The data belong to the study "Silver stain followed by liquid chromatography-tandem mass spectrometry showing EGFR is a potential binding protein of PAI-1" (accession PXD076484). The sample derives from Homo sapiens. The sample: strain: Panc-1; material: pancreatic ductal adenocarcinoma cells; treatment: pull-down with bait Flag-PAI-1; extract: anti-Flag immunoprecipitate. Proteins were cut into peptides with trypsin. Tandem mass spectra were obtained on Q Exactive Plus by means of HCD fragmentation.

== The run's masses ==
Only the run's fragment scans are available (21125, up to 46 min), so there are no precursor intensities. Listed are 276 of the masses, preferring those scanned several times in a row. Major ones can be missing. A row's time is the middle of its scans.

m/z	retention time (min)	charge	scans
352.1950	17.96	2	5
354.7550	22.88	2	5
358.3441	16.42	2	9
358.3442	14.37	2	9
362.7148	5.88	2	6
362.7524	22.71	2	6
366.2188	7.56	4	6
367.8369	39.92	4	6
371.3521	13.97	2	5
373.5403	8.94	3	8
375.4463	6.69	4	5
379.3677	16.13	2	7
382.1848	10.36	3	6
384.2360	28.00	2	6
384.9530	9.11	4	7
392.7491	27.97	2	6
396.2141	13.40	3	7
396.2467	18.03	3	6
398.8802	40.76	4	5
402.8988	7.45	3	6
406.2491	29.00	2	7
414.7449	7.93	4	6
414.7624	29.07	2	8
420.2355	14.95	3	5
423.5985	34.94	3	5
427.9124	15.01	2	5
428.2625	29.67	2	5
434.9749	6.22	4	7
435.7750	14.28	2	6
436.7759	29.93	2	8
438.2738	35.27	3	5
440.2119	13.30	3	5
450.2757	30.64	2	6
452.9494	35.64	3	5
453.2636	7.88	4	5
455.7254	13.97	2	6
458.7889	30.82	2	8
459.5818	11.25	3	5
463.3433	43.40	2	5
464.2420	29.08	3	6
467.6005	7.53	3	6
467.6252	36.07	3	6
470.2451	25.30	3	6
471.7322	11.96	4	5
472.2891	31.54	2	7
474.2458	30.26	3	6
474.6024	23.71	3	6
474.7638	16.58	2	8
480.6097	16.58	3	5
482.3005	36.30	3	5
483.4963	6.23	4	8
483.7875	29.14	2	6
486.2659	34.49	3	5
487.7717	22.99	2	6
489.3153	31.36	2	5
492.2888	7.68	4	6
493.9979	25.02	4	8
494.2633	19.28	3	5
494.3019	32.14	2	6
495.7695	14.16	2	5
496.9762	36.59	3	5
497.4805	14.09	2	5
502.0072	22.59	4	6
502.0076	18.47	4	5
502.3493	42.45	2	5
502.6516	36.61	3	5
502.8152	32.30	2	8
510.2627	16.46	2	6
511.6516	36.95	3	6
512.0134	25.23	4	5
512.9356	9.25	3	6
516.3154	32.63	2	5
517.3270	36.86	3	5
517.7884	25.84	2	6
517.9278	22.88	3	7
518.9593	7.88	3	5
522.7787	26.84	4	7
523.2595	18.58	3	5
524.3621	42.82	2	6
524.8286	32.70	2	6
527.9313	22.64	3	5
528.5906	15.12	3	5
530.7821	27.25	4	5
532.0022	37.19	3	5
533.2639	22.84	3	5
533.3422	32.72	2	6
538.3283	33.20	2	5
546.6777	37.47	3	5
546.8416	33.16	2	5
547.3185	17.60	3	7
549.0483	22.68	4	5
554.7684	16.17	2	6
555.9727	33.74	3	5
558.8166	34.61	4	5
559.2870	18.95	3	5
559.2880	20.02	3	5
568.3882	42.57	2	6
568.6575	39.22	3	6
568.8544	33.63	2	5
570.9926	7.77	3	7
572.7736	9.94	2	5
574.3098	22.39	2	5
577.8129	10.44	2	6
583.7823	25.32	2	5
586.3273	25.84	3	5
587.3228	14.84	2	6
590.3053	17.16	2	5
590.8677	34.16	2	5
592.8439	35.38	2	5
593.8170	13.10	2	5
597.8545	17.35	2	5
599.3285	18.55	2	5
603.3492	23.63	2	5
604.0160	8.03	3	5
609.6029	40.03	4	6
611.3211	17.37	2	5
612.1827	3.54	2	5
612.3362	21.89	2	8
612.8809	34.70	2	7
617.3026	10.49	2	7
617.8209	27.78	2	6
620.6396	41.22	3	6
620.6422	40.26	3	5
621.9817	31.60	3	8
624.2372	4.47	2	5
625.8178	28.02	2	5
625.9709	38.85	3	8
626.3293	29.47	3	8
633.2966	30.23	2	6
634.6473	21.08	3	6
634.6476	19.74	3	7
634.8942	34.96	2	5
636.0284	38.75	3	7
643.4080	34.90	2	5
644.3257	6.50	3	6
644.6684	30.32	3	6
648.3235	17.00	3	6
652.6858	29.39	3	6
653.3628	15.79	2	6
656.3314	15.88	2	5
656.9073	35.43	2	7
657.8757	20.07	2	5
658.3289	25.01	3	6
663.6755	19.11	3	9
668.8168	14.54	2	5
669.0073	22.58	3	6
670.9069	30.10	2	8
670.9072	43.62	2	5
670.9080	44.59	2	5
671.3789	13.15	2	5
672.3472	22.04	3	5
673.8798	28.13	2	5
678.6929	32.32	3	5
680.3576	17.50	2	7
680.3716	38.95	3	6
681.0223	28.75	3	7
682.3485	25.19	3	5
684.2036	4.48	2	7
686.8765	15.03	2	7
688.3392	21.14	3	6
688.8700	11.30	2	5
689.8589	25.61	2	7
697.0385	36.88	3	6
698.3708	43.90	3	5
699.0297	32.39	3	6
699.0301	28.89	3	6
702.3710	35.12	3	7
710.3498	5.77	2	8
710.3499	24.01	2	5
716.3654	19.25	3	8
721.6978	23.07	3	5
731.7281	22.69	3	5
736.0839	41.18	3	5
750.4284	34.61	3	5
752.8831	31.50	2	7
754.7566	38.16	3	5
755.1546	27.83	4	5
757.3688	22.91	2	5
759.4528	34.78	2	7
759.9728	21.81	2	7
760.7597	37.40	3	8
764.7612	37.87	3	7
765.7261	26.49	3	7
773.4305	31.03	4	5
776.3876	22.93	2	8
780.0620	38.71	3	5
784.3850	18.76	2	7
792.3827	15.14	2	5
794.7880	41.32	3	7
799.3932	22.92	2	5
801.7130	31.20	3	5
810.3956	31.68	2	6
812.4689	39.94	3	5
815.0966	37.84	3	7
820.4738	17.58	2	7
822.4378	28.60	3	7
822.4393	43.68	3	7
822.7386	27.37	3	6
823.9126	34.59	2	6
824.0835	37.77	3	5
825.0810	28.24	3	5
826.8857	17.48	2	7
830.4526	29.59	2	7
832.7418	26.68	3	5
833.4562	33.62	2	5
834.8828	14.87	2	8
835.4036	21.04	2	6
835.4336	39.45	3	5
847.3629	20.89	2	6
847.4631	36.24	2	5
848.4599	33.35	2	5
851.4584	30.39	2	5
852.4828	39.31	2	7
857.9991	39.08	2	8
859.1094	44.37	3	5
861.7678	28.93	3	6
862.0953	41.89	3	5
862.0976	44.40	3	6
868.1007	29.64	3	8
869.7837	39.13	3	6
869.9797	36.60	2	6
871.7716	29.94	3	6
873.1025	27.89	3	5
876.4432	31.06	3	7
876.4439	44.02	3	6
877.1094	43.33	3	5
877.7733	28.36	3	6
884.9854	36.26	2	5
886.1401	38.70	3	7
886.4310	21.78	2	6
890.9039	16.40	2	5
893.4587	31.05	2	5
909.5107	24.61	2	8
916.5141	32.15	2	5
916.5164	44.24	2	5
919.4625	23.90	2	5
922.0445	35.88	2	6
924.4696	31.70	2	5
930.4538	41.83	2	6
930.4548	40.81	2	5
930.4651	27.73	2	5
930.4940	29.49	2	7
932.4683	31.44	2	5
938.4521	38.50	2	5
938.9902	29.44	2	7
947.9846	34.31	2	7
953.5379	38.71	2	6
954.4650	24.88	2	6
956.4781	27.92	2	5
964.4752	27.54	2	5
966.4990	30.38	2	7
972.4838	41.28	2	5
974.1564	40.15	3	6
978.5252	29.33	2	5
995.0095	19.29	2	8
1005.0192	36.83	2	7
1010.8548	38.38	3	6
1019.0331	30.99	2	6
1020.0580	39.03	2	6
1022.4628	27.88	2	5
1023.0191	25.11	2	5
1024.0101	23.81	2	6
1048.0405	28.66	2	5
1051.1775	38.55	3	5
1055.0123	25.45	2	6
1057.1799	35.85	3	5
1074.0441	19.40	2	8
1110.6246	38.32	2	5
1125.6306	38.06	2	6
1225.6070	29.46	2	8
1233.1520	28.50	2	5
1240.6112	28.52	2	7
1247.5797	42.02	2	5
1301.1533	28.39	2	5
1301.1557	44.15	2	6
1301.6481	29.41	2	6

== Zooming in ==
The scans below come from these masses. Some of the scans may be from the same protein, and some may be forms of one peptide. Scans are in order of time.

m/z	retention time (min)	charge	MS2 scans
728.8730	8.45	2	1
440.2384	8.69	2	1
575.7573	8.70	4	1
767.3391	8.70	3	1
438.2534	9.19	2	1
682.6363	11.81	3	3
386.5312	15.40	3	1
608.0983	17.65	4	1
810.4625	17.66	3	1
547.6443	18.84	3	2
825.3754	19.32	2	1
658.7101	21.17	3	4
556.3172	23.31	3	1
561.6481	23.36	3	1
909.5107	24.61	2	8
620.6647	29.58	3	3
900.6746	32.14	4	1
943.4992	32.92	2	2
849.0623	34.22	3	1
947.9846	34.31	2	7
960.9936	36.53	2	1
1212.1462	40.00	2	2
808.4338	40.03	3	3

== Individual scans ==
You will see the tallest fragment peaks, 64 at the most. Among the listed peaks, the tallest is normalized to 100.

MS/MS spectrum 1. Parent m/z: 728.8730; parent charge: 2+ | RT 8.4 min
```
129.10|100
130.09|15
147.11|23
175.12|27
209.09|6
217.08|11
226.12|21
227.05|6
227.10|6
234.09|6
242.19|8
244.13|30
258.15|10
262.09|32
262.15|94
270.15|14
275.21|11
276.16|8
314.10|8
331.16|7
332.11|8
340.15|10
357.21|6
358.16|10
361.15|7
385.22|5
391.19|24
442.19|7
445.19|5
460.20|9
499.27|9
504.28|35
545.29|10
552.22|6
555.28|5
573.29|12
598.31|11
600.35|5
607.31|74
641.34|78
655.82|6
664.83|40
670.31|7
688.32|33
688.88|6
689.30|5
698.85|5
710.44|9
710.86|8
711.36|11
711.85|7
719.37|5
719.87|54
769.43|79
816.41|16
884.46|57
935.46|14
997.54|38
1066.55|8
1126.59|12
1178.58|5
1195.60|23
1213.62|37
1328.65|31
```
Match: KDSELDKHLESR [99%]
Annotated peaks: 175.12 (y1), 262.15 (y2), 391.19 (y3), 504.28 (y4), 641.34 (y5), 769.43 (y6), 385.22 (y6(2+)), 884.46 (y7), 997.54 (y8), 499.27 (y8(2+)), 1126.59 (y9), 1213.62 (y10), 607.31 (y10(2+)), 1328.65 (y11), 664.83 (y11(2+)), 244.13 (b2), 331.16 (b3), 460.20 (b4), 573.29 (b5), 688.32 (b6), 816.41 (b7), 1066.55 (b9), 1195.60 (b10), 598.31 (b10(2+)), 655.82 (y11-H2O(2+)), 226.12 (b2-H2O), 227.10 (b2-NH3), 442.19 (b4-H2O), 555.28 (b5-H2O), 670.31 (b6-H2O), 935.46 (b8-H2O), 1178.58 (b10-NH3), 545.29 (a5), 719.87 (p-H2O(2+)), 217.08 (int. SE), 314.10 (int. DSE-H2O), 332.11 (int. DSE), 340.15 (int. ELD-H2O), 357.21 (int. LDK), 358.16 (int. ELD), 445.19 (int. DSEL)

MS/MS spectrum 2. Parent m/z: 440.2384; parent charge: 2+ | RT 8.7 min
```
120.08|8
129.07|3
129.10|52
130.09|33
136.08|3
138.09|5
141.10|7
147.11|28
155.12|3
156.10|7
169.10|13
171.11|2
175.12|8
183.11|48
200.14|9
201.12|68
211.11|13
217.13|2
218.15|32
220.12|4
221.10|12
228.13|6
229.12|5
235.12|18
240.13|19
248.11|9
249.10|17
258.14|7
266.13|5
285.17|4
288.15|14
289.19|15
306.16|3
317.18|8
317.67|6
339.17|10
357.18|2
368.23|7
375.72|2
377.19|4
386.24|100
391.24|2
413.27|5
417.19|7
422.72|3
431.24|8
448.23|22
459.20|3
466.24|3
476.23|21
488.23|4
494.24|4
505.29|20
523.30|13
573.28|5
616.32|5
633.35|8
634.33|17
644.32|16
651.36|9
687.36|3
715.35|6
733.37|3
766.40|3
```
Match: EVQHPAAK [99%]
Annotated peaks: 147.11 (y1), 218.15 (y2), 289.19 (y3), 386.24 (y4), 523.30 (y5), 651.36 (y6), 375.72 (y7(2+)), 229.12 (b2), 357.18 (b3), 494.24 (b4), 733.37 (b7), 129.10 (y1-H2O), 130.09 (y1-NH3), 200.14 (y2-H2O), 368.23 (y4-H2O), 634.33 (y6-NH3), 317.67 (y6-NH3(2+)), 211.11 (b2-H2O), 339.17 (b3-H2O), 476.23 (b4-H2O), 573.28 (b5-H2O), 644.32 (b6-H2O), 715.35 (b7-H2O), 201.12 (a2), 466.24 (a4), 431.24 (p-H2O(2+)), 141.10 (int. PA-CO), 169.10 (int. PA), 228.13 (int. VQ), 235.12 (int. HP), 240.13 (int. PAA), 266.13 (int. QH), 306.16 (int. HPA), 377.19 (int. HPAA)

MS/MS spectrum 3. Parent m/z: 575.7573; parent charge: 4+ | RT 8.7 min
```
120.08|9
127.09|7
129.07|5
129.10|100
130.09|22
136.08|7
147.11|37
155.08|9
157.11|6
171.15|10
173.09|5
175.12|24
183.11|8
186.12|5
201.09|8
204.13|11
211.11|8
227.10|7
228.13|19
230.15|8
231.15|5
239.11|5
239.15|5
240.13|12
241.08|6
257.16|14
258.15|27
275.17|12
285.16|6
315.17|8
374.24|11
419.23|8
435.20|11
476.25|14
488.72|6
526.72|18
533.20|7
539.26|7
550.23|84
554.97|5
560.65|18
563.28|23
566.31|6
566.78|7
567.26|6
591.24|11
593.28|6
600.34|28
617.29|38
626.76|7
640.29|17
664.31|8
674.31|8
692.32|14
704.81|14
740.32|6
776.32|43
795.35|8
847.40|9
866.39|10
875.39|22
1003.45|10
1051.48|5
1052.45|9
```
Match: LNPHRESDGASDEAEESGSQGK [99%]
Annotated peaks: 147.11 (y1), 204.13 (y2), 419.23 (y4), 476.25 (y5), 563.28 (y6), 692.32 (y7), 228.13 (b2), 539.26 (b10(2+)), 640.29 (b12(2+)), 704.81 (b13(2+)), 740.32 (b14(2+)), 129.10 (y1-H2O), 130.09 (y1-NH3), 186.12 (y2-H2O), 315.17 (y3-NH3), 674.31 (y7-H2O), 211.11 (b2-NH3), 600.34 (b5-H2O)

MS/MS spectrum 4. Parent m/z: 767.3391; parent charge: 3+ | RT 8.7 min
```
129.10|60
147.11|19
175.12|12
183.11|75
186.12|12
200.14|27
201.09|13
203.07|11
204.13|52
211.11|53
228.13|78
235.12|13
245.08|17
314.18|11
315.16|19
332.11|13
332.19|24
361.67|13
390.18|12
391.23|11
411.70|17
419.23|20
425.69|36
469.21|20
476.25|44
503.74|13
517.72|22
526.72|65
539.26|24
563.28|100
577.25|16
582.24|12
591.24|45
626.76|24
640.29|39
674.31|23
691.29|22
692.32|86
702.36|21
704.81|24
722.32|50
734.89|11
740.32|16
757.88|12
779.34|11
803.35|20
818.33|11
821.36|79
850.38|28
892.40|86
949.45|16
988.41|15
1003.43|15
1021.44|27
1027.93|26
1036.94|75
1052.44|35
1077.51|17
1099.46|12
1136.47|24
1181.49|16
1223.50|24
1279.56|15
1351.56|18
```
Same neutral mass as scan 3, at another charge and at about the same time. The peaks in common include that scan's b13(2+), b14(2+), y1, y2, y4, y5, y6 and y7.
Match: LNPHRESDGASDEAEESGSQGK [99%]
Annotated peaks: 147.11 (y1), 204.13 (y2), 332.19 (y3), 419.23 (y4), 476.25 (y5), 563.28 (y6), 692.32 (y7), 821.36 (y8), 892.40 (y9), 1021.44 (y10), 1136.47 (y11), 1223.50 (y12), 1351.56 (y14), 988.41 (y19(2+)), 1036.94 (y20(2+)), 228.13 (b2), 949.45 (b8), 503.74 (b9(2+)), 1077.51 (b10), 539.26 (b10(2+)), 1279.56 (b12), 640.29 (b12(2+)), 704.81 (b13(2+)), 740.32 (b14(2+)), 129.10 (y1-H2O), 186.12 (y2-H2O), 314.18 (y3-H2O), 315.16 (y3-NH3), 674.31 (y7-H2O), 803.35 (y8-H2O), 1003.43 (y10-H2O), 1027.93 (y20-H2O(2+)), 211.11 (b2-NH3), 200.14 (a2), 201.09 (int. EA), 203.07 (int. SD), 235.12 (int. PH), 245.08 (int. DE), 332.11 (int. ESD), 722.32 (int. PHRESD)

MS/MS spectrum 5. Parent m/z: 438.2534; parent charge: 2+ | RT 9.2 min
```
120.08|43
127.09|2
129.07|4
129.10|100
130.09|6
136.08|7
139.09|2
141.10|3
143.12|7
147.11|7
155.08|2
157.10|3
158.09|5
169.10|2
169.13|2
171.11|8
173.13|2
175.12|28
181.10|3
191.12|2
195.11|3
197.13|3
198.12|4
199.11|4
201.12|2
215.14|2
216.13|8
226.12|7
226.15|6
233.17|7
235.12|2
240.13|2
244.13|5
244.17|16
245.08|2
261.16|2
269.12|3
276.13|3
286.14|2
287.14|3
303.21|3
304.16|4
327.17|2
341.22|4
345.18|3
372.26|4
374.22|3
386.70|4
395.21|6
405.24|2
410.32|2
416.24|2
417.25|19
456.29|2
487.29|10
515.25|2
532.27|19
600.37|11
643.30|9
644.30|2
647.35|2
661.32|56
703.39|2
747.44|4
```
Match: GAFLDKPK [99%]
Annotated peaks: 147.11 (y1), 244.17 (y2), 372.26 (y3), 487.29 (y4), 600.37 (y5), 747.44 (y6), 374.22 (y6(2+)), 129.07 (b2), 276.13 (b3), 129.10 (y1-H2O), 130.09 (y1-NH3), 226.15 (y2-H2O), 120.08 (immonium F)

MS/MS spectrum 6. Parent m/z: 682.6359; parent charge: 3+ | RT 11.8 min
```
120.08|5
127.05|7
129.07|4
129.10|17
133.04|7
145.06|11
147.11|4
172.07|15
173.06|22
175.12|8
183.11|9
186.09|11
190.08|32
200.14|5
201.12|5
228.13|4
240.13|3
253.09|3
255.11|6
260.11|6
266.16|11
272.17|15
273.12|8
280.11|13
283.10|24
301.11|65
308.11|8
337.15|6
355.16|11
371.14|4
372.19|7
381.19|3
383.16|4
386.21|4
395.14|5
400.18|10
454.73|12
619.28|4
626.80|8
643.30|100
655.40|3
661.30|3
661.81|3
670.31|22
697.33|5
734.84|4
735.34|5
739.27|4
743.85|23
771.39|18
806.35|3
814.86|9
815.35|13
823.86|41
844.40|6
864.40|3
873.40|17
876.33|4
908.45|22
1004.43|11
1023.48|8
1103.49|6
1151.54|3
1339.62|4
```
Match: N[+0.9840]GQVC[+57.0215]FSTQDHKPC[+57.0215]NPR [90%]; or NGQ[+0.9840]VC[+57.0215]FSTQDHKPC[+57.0215]NPR [5%]
Annotated peaks for the first candidate: 175.12 (y1), 272.17 (y2), 643.30 (y5), 771.39 (y6), 908.45 (y7), 454.73 (y7(2+)), 1023.48 (y8), 1151.54 (y9), 626.80 (y10(2+)), 1339.62 (y11), 670.31 (y11(2+)), 743.85 (y12(2+)), 823.86 (y13(2+)), 873.40 (y14(2+)), 173.06 (b2), 301.11 (b3), 400.18 (b4), 661.30 (y11-H2O(2+)), 661.81 (y11-NH3(2+)), 734.84 (y12-H2O(2+)), 735.34 (y12-NH3(2+)), 814.86 (y13-H2O(2+)), 815.35 (y13-NH3(2+)), 864.40 (y14-H2O(2+)), 283.10 (b3-H2O), 383.16 (b4-NH3), 145.06 (a2), 273.12 (a3), 372.19 (a4), 186.09 (int. GQ), 200.14 (int. QV-CO), 228.13 (int. QV), 253.09 (int. DH), 260.11 (int. VC[+57.0215]), 266.16 (int. HK), 280.11 (int. C[+57.0215]F-CO), 308.11 (int. C[+57.0215]F), 381.19 (int. DHK), 395.14 (int. C[+57.0215]FS), 120.08 (immonium F), 133.04 (immonium C(cam))

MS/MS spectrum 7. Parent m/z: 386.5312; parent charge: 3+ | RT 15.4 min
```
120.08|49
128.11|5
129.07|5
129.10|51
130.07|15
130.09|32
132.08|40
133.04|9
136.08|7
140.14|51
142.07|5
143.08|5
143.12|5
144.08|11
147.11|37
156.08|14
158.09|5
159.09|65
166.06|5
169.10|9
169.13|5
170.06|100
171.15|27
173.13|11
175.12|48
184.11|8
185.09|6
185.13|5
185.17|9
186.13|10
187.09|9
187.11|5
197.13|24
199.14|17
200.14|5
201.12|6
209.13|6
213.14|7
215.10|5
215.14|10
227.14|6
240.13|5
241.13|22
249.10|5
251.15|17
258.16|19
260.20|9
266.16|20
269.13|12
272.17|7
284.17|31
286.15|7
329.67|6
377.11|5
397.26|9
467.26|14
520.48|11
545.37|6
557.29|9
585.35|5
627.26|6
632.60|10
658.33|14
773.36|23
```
Match: WVVDTC[+57.0215]LHK [99%]
Annotated peaks: 147.11 (y1), 284.17 (y2), 397.26 (y3), 557.29 (y4), 658.33 (y5), 329.67 (y5(2+)), 773.36 (y6), 286.15 (b2), 129.10 (y1-H2O), 130.09 (y1-NH3), 266.16 (y2-H2O), 258.16 (a2), 377.11 (int. DTC[+57.0215]), 133.04 (immonium C(cam)), 159.09 (immonium W)

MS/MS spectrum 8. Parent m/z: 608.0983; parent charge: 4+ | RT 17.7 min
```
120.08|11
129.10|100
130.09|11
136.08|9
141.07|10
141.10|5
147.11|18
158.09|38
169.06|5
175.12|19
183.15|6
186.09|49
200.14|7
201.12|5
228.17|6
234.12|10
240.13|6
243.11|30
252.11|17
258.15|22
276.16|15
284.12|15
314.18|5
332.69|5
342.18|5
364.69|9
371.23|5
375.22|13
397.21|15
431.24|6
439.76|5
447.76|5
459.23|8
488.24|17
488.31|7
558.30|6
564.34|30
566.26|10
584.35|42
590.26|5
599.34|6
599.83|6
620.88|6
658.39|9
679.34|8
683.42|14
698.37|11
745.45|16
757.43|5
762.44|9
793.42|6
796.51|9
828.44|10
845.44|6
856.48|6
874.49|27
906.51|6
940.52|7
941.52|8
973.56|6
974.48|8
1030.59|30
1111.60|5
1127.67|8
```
Match: VKLEGHELPADLPPHLVPPSKR [90%]
Annotated peaks: 175.12 (y1), 584.35 (y5), 683.42 (y6), 796.51 (y7), 1127.67 (y10), 564.34 (y10(2+)), 620.88 (y11(2+)), 762.44 (y14(2+)), 228.17 (b2), 332.69 (b6(2+)), 793.42 (b7), 397.21 (b7(2+)), 906.51 (b8), 158.09 (y1-NH3), 284.12 (int. PAD), 371.23 (int. KLE)
Probably co-isolated: NAGVEGSLIVEK [z=2] - 147.11 (y1), 186.09 (b2), 243.11 (b3), 276.16 (y2), 342.18 (b4), 375.22 (y3), 488.31 (y4), 745.45 (y7), 874.49 (y8), 973.56 (y9)

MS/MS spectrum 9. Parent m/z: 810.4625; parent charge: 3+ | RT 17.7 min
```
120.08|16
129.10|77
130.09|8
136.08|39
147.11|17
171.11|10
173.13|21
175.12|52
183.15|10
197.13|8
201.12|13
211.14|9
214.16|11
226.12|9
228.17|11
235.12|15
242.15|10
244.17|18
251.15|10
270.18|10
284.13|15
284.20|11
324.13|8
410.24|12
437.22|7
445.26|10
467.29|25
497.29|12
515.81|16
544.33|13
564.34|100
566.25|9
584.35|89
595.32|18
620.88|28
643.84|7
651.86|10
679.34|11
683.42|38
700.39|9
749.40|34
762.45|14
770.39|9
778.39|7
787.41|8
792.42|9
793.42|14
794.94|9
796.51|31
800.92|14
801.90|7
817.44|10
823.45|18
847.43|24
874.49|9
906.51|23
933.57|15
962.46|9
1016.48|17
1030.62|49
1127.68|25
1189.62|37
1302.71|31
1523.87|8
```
The same neutral mass as scan 8, in a different charge state and at about the same time. Shared peaks include that scan's y1, y5, y6, y7, y10, y10(2+), y11(2+) and y14(2+).
Match: VKLEGHELPADLPPHLVPPSKR [98%]
Annotated peaks: 175.12 (y1), 584.35 (y5), 683.42 (y6), 796.51 (y7), 933.57 (y8), 467.29 (y8(2+)), 1030.62 (y9), 515.81 (y9(2+)), 1127.68 (y10), 564.34 (y10(2+)), 620.88 (y11(2+)), 1523.87 (y14), 762.45 (y14(2+)), 228.17 (b2), 793.42 (b7), 906.51 (b8), 1189.62 (b11), 595.32 (b11(2+)), 1302.71 (b12), 651.86 (b12(2+)), 700.39 (b13(2+)), 817.44 (b15(2+)), 211.14 (b2-NH3), 197.13 (int. VP), 235.12 (int. PH), 251.15 (int. HL), 284.13 (int. PAD), 324.13 (int. EGH), 410.24 (int. PPSK), 437.22 (int. LEGH), 445.26 (int. LPPH), 544.33 (int. PPHLV)

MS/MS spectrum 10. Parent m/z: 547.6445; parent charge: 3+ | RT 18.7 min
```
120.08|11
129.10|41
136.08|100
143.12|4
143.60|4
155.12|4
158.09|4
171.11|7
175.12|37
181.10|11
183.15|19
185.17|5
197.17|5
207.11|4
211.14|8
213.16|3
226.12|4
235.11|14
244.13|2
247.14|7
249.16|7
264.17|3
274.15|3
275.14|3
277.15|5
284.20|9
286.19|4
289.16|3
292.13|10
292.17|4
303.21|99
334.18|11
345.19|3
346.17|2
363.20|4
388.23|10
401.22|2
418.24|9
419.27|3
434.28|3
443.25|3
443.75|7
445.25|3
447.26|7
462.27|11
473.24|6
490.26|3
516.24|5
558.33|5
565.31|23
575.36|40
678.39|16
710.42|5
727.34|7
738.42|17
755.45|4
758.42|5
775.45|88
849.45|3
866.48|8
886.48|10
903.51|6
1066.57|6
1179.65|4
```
Match: KYAVLYQPLFDKR [99%]
Annotated peaks: 175.12 (y1), 303.21 (y2), 418.24 (y3), 565.31 (y4), 678.39 (y5), 775.45 (y6), 388.23 (y6(2+)), 903.51 (y7), 1066.57 (y8), 1179.65 (y9), 292.17 (b2), 363.20 (b3), 462.27 (b4), 575.36 (b5), 738.42 (b6), 866.48 (b7), 158.09 (y1-NH3), 286.19 (y2-NH3), 143.60 (y2-NH3(2+)), 401.22 (y3-NH3), 758.42 (y6-NH3), 886.48 (y7-NH3), 443.25 (y7-H2O(2+)), 443.75 (y7-NH3(2+)), 274.15 (b2-H2O), 275.14 (b2-NH3), 345.19 (b3-H2O), 346.17 (b3-NH3), 445.25 (b4-NH3), 558.33 (b5-NH3), 849.45 (b7-NH3), 264.17 (a2), 434.28 (a4), 710.42 (a6), 143.12 (int. AV-CO), 171.11 (int. AV), 183.15 (int. PL-CO), 185.17 (int. VL-CO), 207.11 (int. YA-CO), 211.14 (int. PL), 213.16 (int. VL), 226.12 (int. QP), 235.11 (int. YA), 244.13 (int. DK), 249.16 (int. LY-CO), 277.15 (int. LY), 284.20 (int. AVL), 292.13 (int. YQ), 334.18 (int. YAV), 447.26 (int. YAVL), 473.24 (int. PLFD), 120.08 (immonium F), 136.08 (immonium Y)

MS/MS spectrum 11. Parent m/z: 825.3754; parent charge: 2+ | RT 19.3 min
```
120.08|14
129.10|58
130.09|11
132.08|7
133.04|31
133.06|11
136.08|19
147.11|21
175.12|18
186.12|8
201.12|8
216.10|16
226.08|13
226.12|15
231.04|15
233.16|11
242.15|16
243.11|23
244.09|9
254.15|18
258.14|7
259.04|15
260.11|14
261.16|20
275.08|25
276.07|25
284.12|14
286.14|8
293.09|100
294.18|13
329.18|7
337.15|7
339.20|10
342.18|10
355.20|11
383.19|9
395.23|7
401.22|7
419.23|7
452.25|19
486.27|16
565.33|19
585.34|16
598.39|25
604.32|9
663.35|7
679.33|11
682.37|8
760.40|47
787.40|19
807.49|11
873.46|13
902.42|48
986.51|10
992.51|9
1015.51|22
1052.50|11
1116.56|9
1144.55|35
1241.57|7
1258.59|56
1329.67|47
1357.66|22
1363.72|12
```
Match: SRLEVSDDLENVC[+57.0215]N [99%]
Annotated peaks: 133.06 (y1), 293.09 (y2), 486.27 (b4), 585.34 (b5), 787.40 (b7), 902.42 (b8), 1015.51 (b9), 1144.55 (b10), 1258.59 (b11), 1357.66 (b12), 679.33 (b12(2+)), 275.08 (y2-H2O), 276.07 (y2-NH3), 1241.57 (b11-NH3), 1116.56 (a10), 1329.67 (a12), 133.04 (immonium C(cam))

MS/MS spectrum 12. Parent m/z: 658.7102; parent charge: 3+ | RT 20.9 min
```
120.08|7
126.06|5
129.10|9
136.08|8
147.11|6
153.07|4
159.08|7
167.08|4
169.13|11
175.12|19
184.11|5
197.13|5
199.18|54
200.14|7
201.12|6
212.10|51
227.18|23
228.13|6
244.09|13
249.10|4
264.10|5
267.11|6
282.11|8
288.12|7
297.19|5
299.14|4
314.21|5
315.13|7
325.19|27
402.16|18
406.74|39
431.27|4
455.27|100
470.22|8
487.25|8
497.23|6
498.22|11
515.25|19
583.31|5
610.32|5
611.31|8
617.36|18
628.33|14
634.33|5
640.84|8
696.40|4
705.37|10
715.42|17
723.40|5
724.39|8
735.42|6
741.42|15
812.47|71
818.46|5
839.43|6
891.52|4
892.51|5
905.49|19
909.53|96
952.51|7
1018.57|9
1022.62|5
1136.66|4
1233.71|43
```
Match: ILSAENIPNLPPGGGLAGKR [99%]
Annotated peaks: 175.12 (y1), 431.27 (y4), 715.42 (y8), 812.47 (y9), 406.74 (y9(2+)), 909.53 (y10), 455.27 (y10(2+)), 1022.62 (y11), 1136.66 (y12), 1233.71 (y13), 617.36 (y13(2+)), 227.18 (b2), 314.21 (b3), 628.33 (b6), 741.42 (b7), 952.51 (b9), 892.51 (y10-NH3), 610.32 (b6-H2O), 611.31 (b6-NH3), 723.40 (b7-H2O), 724.39 (b7-NH3), 199.18 (a2), 159.08 (int. SA), 184.11 (int. PN-CO), 200.14 (int. NI-CO), 201.12 (int. LS), 212.10 (int. PN), 228.13 (int. NI), 244.09 (int. EN), 288.12 (int. SAE), 315.13 (int. AEN), 325.19 (int. NIP), 402.16 (int. SAEN)

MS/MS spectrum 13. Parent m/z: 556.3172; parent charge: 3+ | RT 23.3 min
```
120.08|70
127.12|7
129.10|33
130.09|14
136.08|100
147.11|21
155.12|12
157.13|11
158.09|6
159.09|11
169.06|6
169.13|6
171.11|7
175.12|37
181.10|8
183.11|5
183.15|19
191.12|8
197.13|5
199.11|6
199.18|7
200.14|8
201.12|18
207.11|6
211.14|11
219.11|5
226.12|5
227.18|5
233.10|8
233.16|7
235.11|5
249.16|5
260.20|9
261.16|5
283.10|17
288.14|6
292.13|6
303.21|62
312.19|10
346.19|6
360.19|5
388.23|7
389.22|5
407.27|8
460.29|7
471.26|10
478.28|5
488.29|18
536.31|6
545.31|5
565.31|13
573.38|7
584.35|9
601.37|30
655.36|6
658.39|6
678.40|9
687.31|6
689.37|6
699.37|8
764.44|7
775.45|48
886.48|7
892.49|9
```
Against scan 10, this peptide measures about 26.02 Da heavier. Recurring here: scan 10's y1, y2, y4, y5, y6 and y6(2+). Shifted by that mass: scan 10's b3 to 389.22, b4 to 488.29, b5 to 601.37, b6 to 764.44, b7 to 892.49.
Match: [+26.0157]-KYAVLYQPLFDKR [75%]
Annotated peaks: 175.12 (y1), 303.21 (y2), 565.31 (y4), 678.40 (y5), 775.45 (y6), 388.23 (y6(2+)), 155.12 (b1), 389.22 (b3), 488.29 (b4), 601.37 (b5), 764.44 (b6), 892.49 (b7), 158.09 (y1-NH3), 886.48 (y7-NH3), 471.26 (b4-NH3), 584.35 (b5-NH3), 127.12 (a1), 460.29 (a4), 573.38 (a5), 171.11 (int. AV), 183.15 (int. PL-CO), 207.11 (int. YA-CO), 211.14 (int. PL), 226.12 (int. QP), 233.16 (int. LF-CO), 235.11 (int. YA), 261.16 (int. LF), 292.13 (int. YQ), 120.08 (immonium F), 136.08 (immonium Y)

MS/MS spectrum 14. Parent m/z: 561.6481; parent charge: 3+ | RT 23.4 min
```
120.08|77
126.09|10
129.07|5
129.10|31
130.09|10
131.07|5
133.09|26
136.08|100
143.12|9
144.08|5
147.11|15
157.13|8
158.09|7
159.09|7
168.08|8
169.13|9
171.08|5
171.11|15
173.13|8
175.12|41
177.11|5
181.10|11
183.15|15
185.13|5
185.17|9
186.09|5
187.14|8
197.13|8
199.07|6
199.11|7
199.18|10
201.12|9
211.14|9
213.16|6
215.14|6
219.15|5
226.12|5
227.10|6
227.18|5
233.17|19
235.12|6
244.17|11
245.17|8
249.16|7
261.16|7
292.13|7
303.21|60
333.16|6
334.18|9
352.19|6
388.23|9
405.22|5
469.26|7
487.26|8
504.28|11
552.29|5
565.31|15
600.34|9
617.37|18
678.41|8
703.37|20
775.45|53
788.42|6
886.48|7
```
Against scan 10, the neutral mass is about 42.01 Da heavier. The peaks in common include scan 10's y1, y2, y4, y6 and y6(2+). Moved by the same mass: that scan's b2 to 334.18, b3 to 405.22, b4 to 504.28, b5 to 617.37.
Match: [+42.0106]-KYAVLYQPLFDKR [85%]
Annotated peaks: 175.12 (y1), 303.21 (y2), 565.31 (y4), 775.45 (y6), 388.23 (y6(2+)), 171.11 (b1), 334.18 (b2), 405.22 (b3), 504.28 (b4), 617.37 (b5), 158.09 (y1-NH3), 886.48 (y7-NH3), 487.26 (b4-NH3), 600.34 (b5-NH3), 143.12 (a1), 183.15 (int. PL-CO), 185.17 (int. VL-CO), 211.14 (int. PL), 213.16 (int. VL), 226.12 (int. QP), 233.17 (int. LF-CO), 261.16 (int. LF), 292.13 (int. YQ), 120.08 (immonium F), 136.08 (immonium Y)

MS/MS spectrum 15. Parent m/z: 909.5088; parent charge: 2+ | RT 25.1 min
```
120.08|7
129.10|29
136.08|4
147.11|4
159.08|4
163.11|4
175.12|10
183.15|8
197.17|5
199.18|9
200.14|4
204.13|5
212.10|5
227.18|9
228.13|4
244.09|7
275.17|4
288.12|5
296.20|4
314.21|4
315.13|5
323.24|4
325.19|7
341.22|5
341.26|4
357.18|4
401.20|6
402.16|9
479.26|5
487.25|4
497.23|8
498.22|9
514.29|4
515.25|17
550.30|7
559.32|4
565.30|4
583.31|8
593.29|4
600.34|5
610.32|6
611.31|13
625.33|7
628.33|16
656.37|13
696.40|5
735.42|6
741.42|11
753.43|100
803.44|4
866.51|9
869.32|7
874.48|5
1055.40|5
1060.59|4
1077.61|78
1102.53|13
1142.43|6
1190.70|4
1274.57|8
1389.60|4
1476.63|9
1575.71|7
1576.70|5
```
Compared with scan 12, this peptide measures about 156.11 Da lighter. The peaks in common include that scan's b2, b3, b6 and b7. Moved by the same mass: that scan's y4 to 275.17 (y3 here), y8 to 559.32 (y7 here), y9 to 656.37 (y8 here), y10 to 753.43 (y9 here), y11 to 866.51 (y10 here).
Match: ILSAENIPNLPPGGGLAGK [99%]
Annotated peaks: 147.11 (y1), 204.13 (y2), 275.17 (y3), 559.32 (y7), 656.37 (y8), 753.43 (y9), 866.51 (y10), 1077.61 (y12), 1190.70 (y13), 227.18 (b2), 314.21 (b3), 514.29 (b5), 628.33 (b6), 741.42 (b7), 129.10 (y1-H2O), 1060.59 (y12-NH3), 296.20 (b3-H2O), 610.32 (b6-H2O), 611.31 (b6-NH3), 199.18 (a2), 600.34 (a6), 159.08 (int. SA), 200.14 (int. NI-CO), 212.10 (int. PN), 228.13 (int. NI), 244.09 (int. EN), 288.12 (int. SAE), 315.13 (int. AEN), 325.19 (int. NIP), 357.18 (int. ENI), 401.20 (int. LSAE), 402.16 (int. SAEN), 479.26 (int. PPGGGL)

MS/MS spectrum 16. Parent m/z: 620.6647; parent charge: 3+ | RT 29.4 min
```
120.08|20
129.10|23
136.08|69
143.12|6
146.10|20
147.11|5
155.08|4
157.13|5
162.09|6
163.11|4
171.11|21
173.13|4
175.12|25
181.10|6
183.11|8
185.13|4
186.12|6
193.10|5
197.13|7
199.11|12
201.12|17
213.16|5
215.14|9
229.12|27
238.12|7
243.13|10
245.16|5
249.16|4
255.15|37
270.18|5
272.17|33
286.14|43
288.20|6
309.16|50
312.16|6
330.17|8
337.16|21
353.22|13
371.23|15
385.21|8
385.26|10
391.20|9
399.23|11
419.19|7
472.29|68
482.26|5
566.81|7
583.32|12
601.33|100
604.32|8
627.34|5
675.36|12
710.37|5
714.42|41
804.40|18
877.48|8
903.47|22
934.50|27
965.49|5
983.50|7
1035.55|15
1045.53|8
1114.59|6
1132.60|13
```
Match: LDGLVETPTGYIESLPR [99%]
Annotated peaks: 175.12 (y1), 272.17 (y2), 385.26 (y3), 472.29 (y4), 601.33 (y5), 714.42 (y6), 877.48 (y7), 934.50 (y8), 1035.55 (y9), 1132.60 (y10), 566.81 (y10(2+)), 229.12 (b2), 286.14 (b3), 399.23 (b4), 627.34 (b6), 983.50 (b10), 255.15 (y2-NH3), 583.32 (y5-H2O), 1114.59 (y10-H2O), 710.37 (b7-H2O), 965.49 (b10-H2O), 201.12 (a2), 371.23 (a4), 143.12 (int. GL-CO), 171.11 (int. GL), 181.10 (int. TP-H2O), 199.11 (int. TP), 213.16 (int. LV), 215.14 (int. IE-CO), 243.13 (int. IE), 270.18 (int. GLV), 312.16 (int. VET-H2O), 330.17 (int. VET), 385.21 (int. DGLV), 419.19 (int. PTGY), 136.08 (immonium Y)

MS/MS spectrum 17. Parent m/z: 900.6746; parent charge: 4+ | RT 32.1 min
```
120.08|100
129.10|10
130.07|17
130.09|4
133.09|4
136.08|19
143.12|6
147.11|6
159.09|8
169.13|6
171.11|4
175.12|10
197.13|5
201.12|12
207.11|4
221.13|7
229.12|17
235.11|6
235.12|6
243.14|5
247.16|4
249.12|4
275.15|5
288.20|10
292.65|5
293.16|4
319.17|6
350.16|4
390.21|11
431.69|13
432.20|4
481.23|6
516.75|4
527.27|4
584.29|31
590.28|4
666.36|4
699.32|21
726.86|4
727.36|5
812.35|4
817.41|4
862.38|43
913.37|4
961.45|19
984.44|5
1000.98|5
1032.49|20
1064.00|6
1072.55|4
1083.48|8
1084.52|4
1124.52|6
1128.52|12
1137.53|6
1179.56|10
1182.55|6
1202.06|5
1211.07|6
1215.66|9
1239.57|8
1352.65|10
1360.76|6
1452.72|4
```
Match: VEMEDAHTAVVGIPHGLEDWSFFAVYDGHAGSR [99%]
Annotated peaks: 175.12 (y1), 319.17 (y3), 390.21 (y4), 527.27 (y5), 584.29 (y6), 292.65 (y6(2+)), 699.32 (y7), 350.16 (y7(2+)), 862.38 (y8), 431.69 (y8(2+)), 961.45 (y9), 481.23 (y9(2+)), 1032.49 (y10), 516.75 (y10(2+)), 1179.56 (y11), 590.28 (y11(2+)), 1124.52 (y20(2+)), 229.12 (b2), 913.37 (b8), 1083.48 (b10), 1182.55 (b11), 1239.57 (b12), 1352.65 (b13), 1000.98 (b19(2+)), 1137.53 (b21(2+)), 1211.07 (b22(2+)), 1128.52 (b21-H2O(2+)), 1202.06 (b22-H2O(2+)), 201.12 (a2), 143.12 (int. AV-CO), 171.11 (int. AV), 207.11 (int. SF-CO), 235.11 (int. SF), 235.12 (int. PH), 243.14 (int. LE), 120.08 (immonium F), 136.08 (immonium Y), 159.09 (immonium W)

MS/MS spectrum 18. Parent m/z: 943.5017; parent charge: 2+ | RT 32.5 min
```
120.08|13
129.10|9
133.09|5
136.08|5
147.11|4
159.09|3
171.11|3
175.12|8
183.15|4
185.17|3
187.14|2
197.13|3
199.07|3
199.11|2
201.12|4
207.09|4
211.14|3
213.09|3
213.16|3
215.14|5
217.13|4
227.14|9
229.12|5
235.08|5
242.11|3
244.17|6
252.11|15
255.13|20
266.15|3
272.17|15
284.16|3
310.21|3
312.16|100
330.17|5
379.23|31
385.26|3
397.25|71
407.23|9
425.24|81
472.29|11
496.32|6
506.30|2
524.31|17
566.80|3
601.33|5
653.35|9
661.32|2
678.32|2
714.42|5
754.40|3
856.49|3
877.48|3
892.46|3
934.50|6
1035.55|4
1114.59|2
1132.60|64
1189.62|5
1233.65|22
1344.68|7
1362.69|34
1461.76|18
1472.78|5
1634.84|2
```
Compared with scan 16, this peptide measures about 26.02 Da heavier. The peaks in common include scan 16's y4, y5, y6, y7, y8, y9, y10 and y10(2+). Moved by the same mass: that scan's b2 to 255.13, b3 to 312.16, b4 to 425.24, b6 to 653.35.
Match: [+26.0157]-LDGLVETPTGYIESLPR [85%]
Annotated peaks: 175.12 (y1), 272.17 (y2), 385.26 (y3), 472.29 (y4), 601.33 (y5), 714.42 (y6), 877.48 (y7), 934.50 (y8), 1035.55 (y9), 1132.60 (y10), 566.80 (y10(2+)), 1233.65 (y11), 1362.69 (y12), 1461.76 (y13), 255.13 (b2), 312.16 (b3), 425.24 (b4), 524.31 (b5), 653.35 (b6), 754.40 (b7), 1114.59 (y10-H2O), 1344.68 (y12-H2O), 407.23 (b4-H2O), 506.30 (b5-H2O), 227.14 (a2), 284.16 (a3), 397.25 (a4), 496.32 (a5), 171.11 (int. GL), 183.15 (int. LP-CO), 185.17 (int. LV-CO), 199.11 (int. TP), 201.12 (int. SL), 211.14 (int. LP), 213.16 (int. LV), 229.12 (int. VE), 330.17 (int. VET), 661.32 (int. PTGYIE), 136.08 (immonium Y)

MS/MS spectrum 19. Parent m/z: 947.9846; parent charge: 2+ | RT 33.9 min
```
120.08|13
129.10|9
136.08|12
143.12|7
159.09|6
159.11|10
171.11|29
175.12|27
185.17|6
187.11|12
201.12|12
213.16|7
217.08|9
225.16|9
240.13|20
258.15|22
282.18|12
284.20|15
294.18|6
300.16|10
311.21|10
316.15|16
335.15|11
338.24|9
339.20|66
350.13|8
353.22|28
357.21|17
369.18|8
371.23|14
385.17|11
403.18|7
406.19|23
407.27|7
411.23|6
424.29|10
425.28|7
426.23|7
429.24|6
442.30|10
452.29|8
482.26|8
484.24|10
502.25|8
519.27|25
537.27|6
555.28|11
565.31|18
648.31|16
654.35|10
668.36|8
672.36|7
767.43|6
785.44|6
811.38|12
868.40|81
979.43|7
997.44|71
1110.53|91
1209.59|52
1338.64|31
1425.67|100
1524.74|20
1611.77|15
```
Match: IGLSVSEVIEGYEIAC[+57.0215]R [99%]
Annotated peaks: 175.12 (y1), 335.15 (y2), 406.19 (y3), 519.27 (y4), 648.31 (y5), 811.38 (y6), 868.40 (y7), 997.44 (y8), 1110.53 (y9), 1209.59 (y10), 1338.64 (y11), 1425.67 (y12), 1524.74 (y13), 1611.77 (y14), 171.11 (b2), 284.20 (b3), 371.23 (b4), 785.44 (b8), 502.25 (y4-NH3), 979.43 (y8-H2O), 353.22 (b4-H2O), 452.29 (b5-H2O), 668.36 (b7-H2O), 767.43 (b8-H2O), 143.12 (a2), 159.11 (int. SV-CO), 185.17 (int. VI-CO), 187.11 (int. SV), 201.12 (int. LS), 213.16 (int. VI), 217.08 (int. SE), 240.13 (int. GLS-H2O), 258.15 (int. GLS), 300.16 (int. IEG), 316.15 (int. VSE), 350.13 (int. EGY), 357.21 (int. GLSV), 403.18 (int. SVSE), 429.24 (int. SEVI), 136.08 (immonium Y)

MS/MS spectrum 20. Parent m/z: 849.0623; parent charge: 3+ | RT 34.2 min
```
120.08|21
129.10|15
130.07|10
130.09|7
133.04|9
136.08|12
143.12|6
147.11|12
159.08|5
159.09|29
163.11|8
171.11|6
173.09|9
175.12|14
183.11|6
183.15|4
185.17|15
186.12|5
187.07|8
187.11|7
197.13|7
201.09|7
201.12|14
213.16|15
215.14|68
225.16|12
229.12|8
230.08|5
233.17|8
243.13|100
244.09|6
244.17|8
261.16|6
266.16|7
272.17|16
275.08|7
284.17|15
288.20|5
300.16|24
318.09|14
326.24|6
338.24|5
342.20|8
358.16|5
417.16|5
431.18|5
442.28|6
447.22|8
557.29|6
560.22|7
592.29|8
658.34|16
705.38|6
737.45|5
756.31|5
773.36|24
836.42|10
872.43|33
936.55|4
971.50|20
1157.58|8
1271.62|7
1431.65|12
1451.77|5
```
Compared with scan 7, this peptide measures about 1387.59 Da heavier. Shared peaks include scan 7's y1, y2, y4, y5 and y6.
Match: LEVSDDLENVC[+57.0215]NWVVDTC[+57.0215]LHK [99%]
Annotated peaks: 147.11 (y1), 284.17 (y2), 557.29 (y4), 658.34 (y5), 773.36 (y6), 872.43 (y7), 971.50 (y8), 1157.58 (y9), 1271.62 (y10), 1431.65 (y11), 243.13 (b2), 342.20 (b3), 129.10 (y1-H2O), 130.09 (y1-NH3), 266.16 (y2-H2O), 215.14 (a2), 187.11 (int. VS), 201.12 (int. EV-CO), 229.12 (int. EV), 244.09 (int. EN), 275.08 (int. C[+57.0215]N), 318.09 (int. SDD), 358.16 (int. DLE), 417.16 (int. VSDD), 431.18 (int. EVSD), 133.04 (immonium C(cam)), 159.09 (immonium W)

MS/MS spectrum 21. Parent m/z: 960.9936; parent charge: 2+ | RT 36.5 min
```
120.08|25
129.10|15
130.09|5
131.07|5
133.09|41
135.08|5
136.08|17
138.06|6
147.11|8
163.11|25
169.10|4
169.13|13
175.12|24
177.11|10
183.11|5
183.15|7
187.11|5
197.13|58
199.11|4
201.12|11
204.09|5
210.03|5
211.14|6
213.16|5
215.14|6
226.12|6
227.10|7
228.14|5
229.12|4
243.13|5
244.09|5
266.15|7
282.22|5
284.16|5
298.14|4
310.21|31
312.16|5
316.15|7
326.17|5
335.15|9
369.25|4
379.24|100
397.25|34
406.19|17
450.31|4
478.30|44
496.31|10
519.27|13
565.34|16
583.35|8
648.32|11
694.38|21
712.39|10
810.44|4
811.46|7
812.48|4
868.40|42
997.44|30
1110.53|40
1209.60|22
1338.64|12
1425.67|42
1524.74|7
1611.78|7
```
Relative to scan 19, this peptide measures about 26.02 Da heavier. Shared peaks include scan 19's y7, y8, y9, y10, y11, y12, y13 and y14. Shifted by that mass: that scan's b2 to 197.13, b3 to 310.21, b4 to 397.25, b8 to 811.46.
Match: [+26.0157]-IGLSVSEVIEGYEIAC[+57.0215]R [85%]
Annotated peaks: 175.12 (y1), 335.15 (y2), 406.19 (y3), 519.27 (y4), 648.32 (y5), 868.40 (y7), 997.44 (y8), 1110.53 (y9), 1209.60 (y10), 1338.64 (y11), 1425.67 (y12), 1524.74 (y13), 1611.78 (y14), 197.13 (b2), 310.21 (b3), 397.25 (b4), 496.31 (b5), 583.35 (b6), 712.39 (b7), 811.46 (b8), 379.24 (b4-H2O), 478.30 (b5-H2O), 565.34 (b6-H2O), 694.38 (b7-H2O), 169.13 (a2), 282.22 (a3), 369.25 (a4), 169.10 (int. SV-H2O), 183.11 (int. LS-H2O), 187.11 (int. SV), 201.12 (int. LS), 213.16 (int. VI), 215.14 (int. IE-CO), 229.12 (int. EV), 243.13 (int. IE), 298.14 (int. VSE-H2O), 316.15 (int. VSE), 136.08 (immonium Y)

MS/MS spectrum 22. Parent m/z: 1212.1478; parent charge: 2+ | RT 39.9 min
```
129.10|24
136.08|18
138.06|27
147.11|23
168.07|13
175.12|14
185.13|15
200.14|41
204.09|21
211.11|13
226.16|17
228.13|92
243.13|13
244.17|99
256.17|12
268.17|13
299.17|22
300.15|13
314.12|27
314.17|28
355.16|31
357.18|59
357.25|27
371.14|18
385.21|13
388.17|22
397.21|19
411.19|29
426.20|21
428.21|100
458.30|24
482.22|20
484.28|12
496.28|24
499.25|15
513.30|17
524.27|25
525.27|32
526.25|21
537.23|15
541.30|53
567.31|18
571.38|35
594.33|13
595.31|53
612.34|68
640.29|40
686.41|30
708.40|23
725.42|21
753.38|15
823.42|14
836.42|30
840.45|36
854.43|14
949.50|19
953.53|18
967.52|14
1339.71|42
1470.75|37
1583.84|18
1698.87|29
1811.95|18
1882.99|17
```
Match: NLEALALDLMEPEQAVDLTLPK [99%]
Annotated peaks: 147.11 (y1), 244.17 (y2), 357.25 (y3), 458.30 (y4), 571.38 (y5), 686.41 (y6), 1339.71 (y12), 1470.75 (y13), 1583.84 (y14), 1698.87 (y15), 1811.95 (y16), 1882.99 (y17), 228.13 (b2), 357.18 (b3), 428.21 (b4), 541.30 (b5), 612.34 (b6), 725.42 (b7), 840.45 (b8), 953.53 (b9), 129.10 (y1-H2O), 226.16 (y2-H2O), 211.11 (b2-NH3), 411.19 (b4-NH3), 524.27 (b5-NH3), 594.33 (b6-H2O), 595.31 (b6-NH3), 708.40 (b7-NH3), 823.42 (b8-NH3), 200.14 (a2), 513.30 (a5), 185.13 (int. AL), 243.13 (int. LE), 256.17 (int. ALA), 299.17 (int. QAV), 300.15 (int. ALD), 314.17 (int. LEA), 355.16 (int. PEQ), 385.21 (int. EALA), 426.20 (int. PEQA), 525.27 (int. PEQAV), 640.29 (int. PEQAVD)

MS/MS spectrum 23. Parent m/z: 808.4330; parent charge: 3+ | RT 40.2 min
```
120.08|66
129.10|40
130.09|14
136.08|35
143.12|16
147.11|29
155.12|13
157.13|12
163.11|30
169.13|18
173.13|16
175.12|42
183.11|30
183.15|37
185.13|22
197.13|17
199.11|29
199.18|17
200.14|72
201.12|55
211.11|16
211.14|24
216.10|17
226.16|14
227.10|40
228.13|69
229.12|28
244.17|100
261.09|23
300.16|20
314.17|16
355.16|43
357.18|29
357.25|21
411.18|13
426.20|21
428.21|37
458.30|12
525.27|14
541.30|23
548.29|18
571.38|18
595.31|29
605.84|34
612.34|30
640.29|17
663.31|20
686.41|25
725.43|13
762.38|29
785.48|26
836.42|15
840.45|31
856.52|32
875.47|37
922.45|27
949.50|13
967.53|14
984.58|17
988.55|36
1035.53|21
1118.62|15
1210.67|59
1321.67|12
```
The same neutral mass as scan 22, at another charge and at about the same time. The peaks in common include scan 22's b7, b8, y1, y2, y3, y4, y5 and y6.
Match: NLEALALDLMEPEQAVDLTLPK [99%]
Annotated peaks: 147.11 (y1), 244.17 (y2), 357.25 (y3), 458.30 (y4), 571.38 (y5), 686.41 (y6), 785.48 (y7), 856.52 (y8), 984.58 (y9), 1210.67 (y11), 605.84 (y11(2+)), 228.13 (b2), 357.18 (b3), 428.21 (b4), 541.30 (b5), 612.34 (b6), 725.43 (b7), 840.45 (b8), 129.10 (y1-H2O), 130.09 (y1-NH3), 226.16 (y2-H2O), 211.11 (b2-NH3), 595.31 (b6-NH3), 200.14 (a2), 157.13 (int. AL-CO), 183.15 (int. LP-CO), 185.13 (int. AL), 199.11 (int. EP-CO), 201.12 (int. LD-CO), 211.14 (int. LP), 227.10 (int. EP), 229.12 (int. LD), 261.09 (int. ME), 300.16 (int. ALD), 314.17 (int. LEA), 355.16 (int. PEQ), 426.20 (int. PEQA), 525.27 (int. PEQAV)

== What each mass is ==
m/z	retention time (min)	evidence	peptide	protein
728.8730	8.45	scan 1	KDSELDKHLESR	PPM1B
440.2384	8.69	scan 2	EVQHPAAK	CCT8
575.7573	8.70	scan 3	LNPHRESDGASDEAEESGSQGK	PPM1B
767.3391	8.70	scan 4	LNPHRESDGASDEAEESGSQGK	PPM1B
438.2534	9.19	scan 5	GAFLDKPK	PPM1B (or a close relative)
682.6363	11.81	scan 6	N[+0.9840]GQVC[+57.0215]FSTQDHKPC[+57.0215]NPR (site uncertain)	PPM1B
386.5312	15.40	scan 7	WVVDTC[+57.0215]LHK	PPM1B
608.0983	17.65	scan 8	VKLEGHELPADLPPHLVPPSKR	EHD1
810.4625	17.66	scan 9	VKLEGHELPADLPPHLVPPSKR	EHD1
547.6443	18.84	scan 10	KYAVLYQPLFDKR	NAP1L1
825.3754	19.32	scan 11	SRLEVSDDLENVC[+57.0215]N	PPM1B
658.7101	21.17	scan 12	ILSAENIPNLPPGGGLAGKR	PPM1B
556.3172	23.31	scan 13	[+26.0157]-KYAVLYQPLFDKR (uncertain)	NAP1L1, if the peptide is right
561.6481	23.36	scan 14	[+42.0106]-KYAVLYQPLFDKR	NAP1L1
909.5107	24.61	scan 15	ILSAENIPNLPPGGGLAGK	PPM1B
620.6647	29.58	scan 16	LDGLVETPTGYIESLPR	NAP1L1
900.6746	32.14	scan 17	VEMEDAHTAVVGIPHGLEDWSFFAVYDGHAGSR	PPM1B
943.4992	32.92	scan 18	[+26.0157]-LDGLVETPTGYIESLPR	NAP1L1
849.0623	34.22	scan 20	LEVSDDLENVC[+57.0215]NWVVDTC[+57.0215]LHK	PPM1B
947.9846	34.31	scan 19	IGLSVSEVIEGYEIAC[+57.0215]R	CCT8
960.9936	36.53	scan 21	[+26.0157]-IGLSVSEVIEGYEIAC[+57.0215]R	CCT8
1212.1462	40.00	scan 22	NLEALALDLMEPEQAVDLTLPK	XRCC6
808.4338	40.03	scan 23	NLEALALDLMEPEQAVDLTLPK	XRCC6

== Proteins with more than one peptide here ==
- Scans 1, 3, 4, 5, 6, 7, 11, 12, 15, 17 and 20: 10 peptides of Protein phosphatase 1B (PPM1B, O75688). These scans cover residues 2-9, 34-66, 159-175, 260-282, 308-319, 341-360 and 370-391 of its 479 residues. 1 of the peptides could also come from a close relative.
- Scans 2, 19 and 21: 2 peptides of T-complex protein 1 subunit theta (CCT8, P50990). These scans cover residues 77-84 and 121-137 of its 548 residues.
- Scans 10, 14, 16 and 18: 2 peptides of Nucleosome assembly protein 1-like 1 (NAP1L1, P55209). These scans cover residues 56-72 and 105-117 of its 391 residues. Scan 13 may belong here too.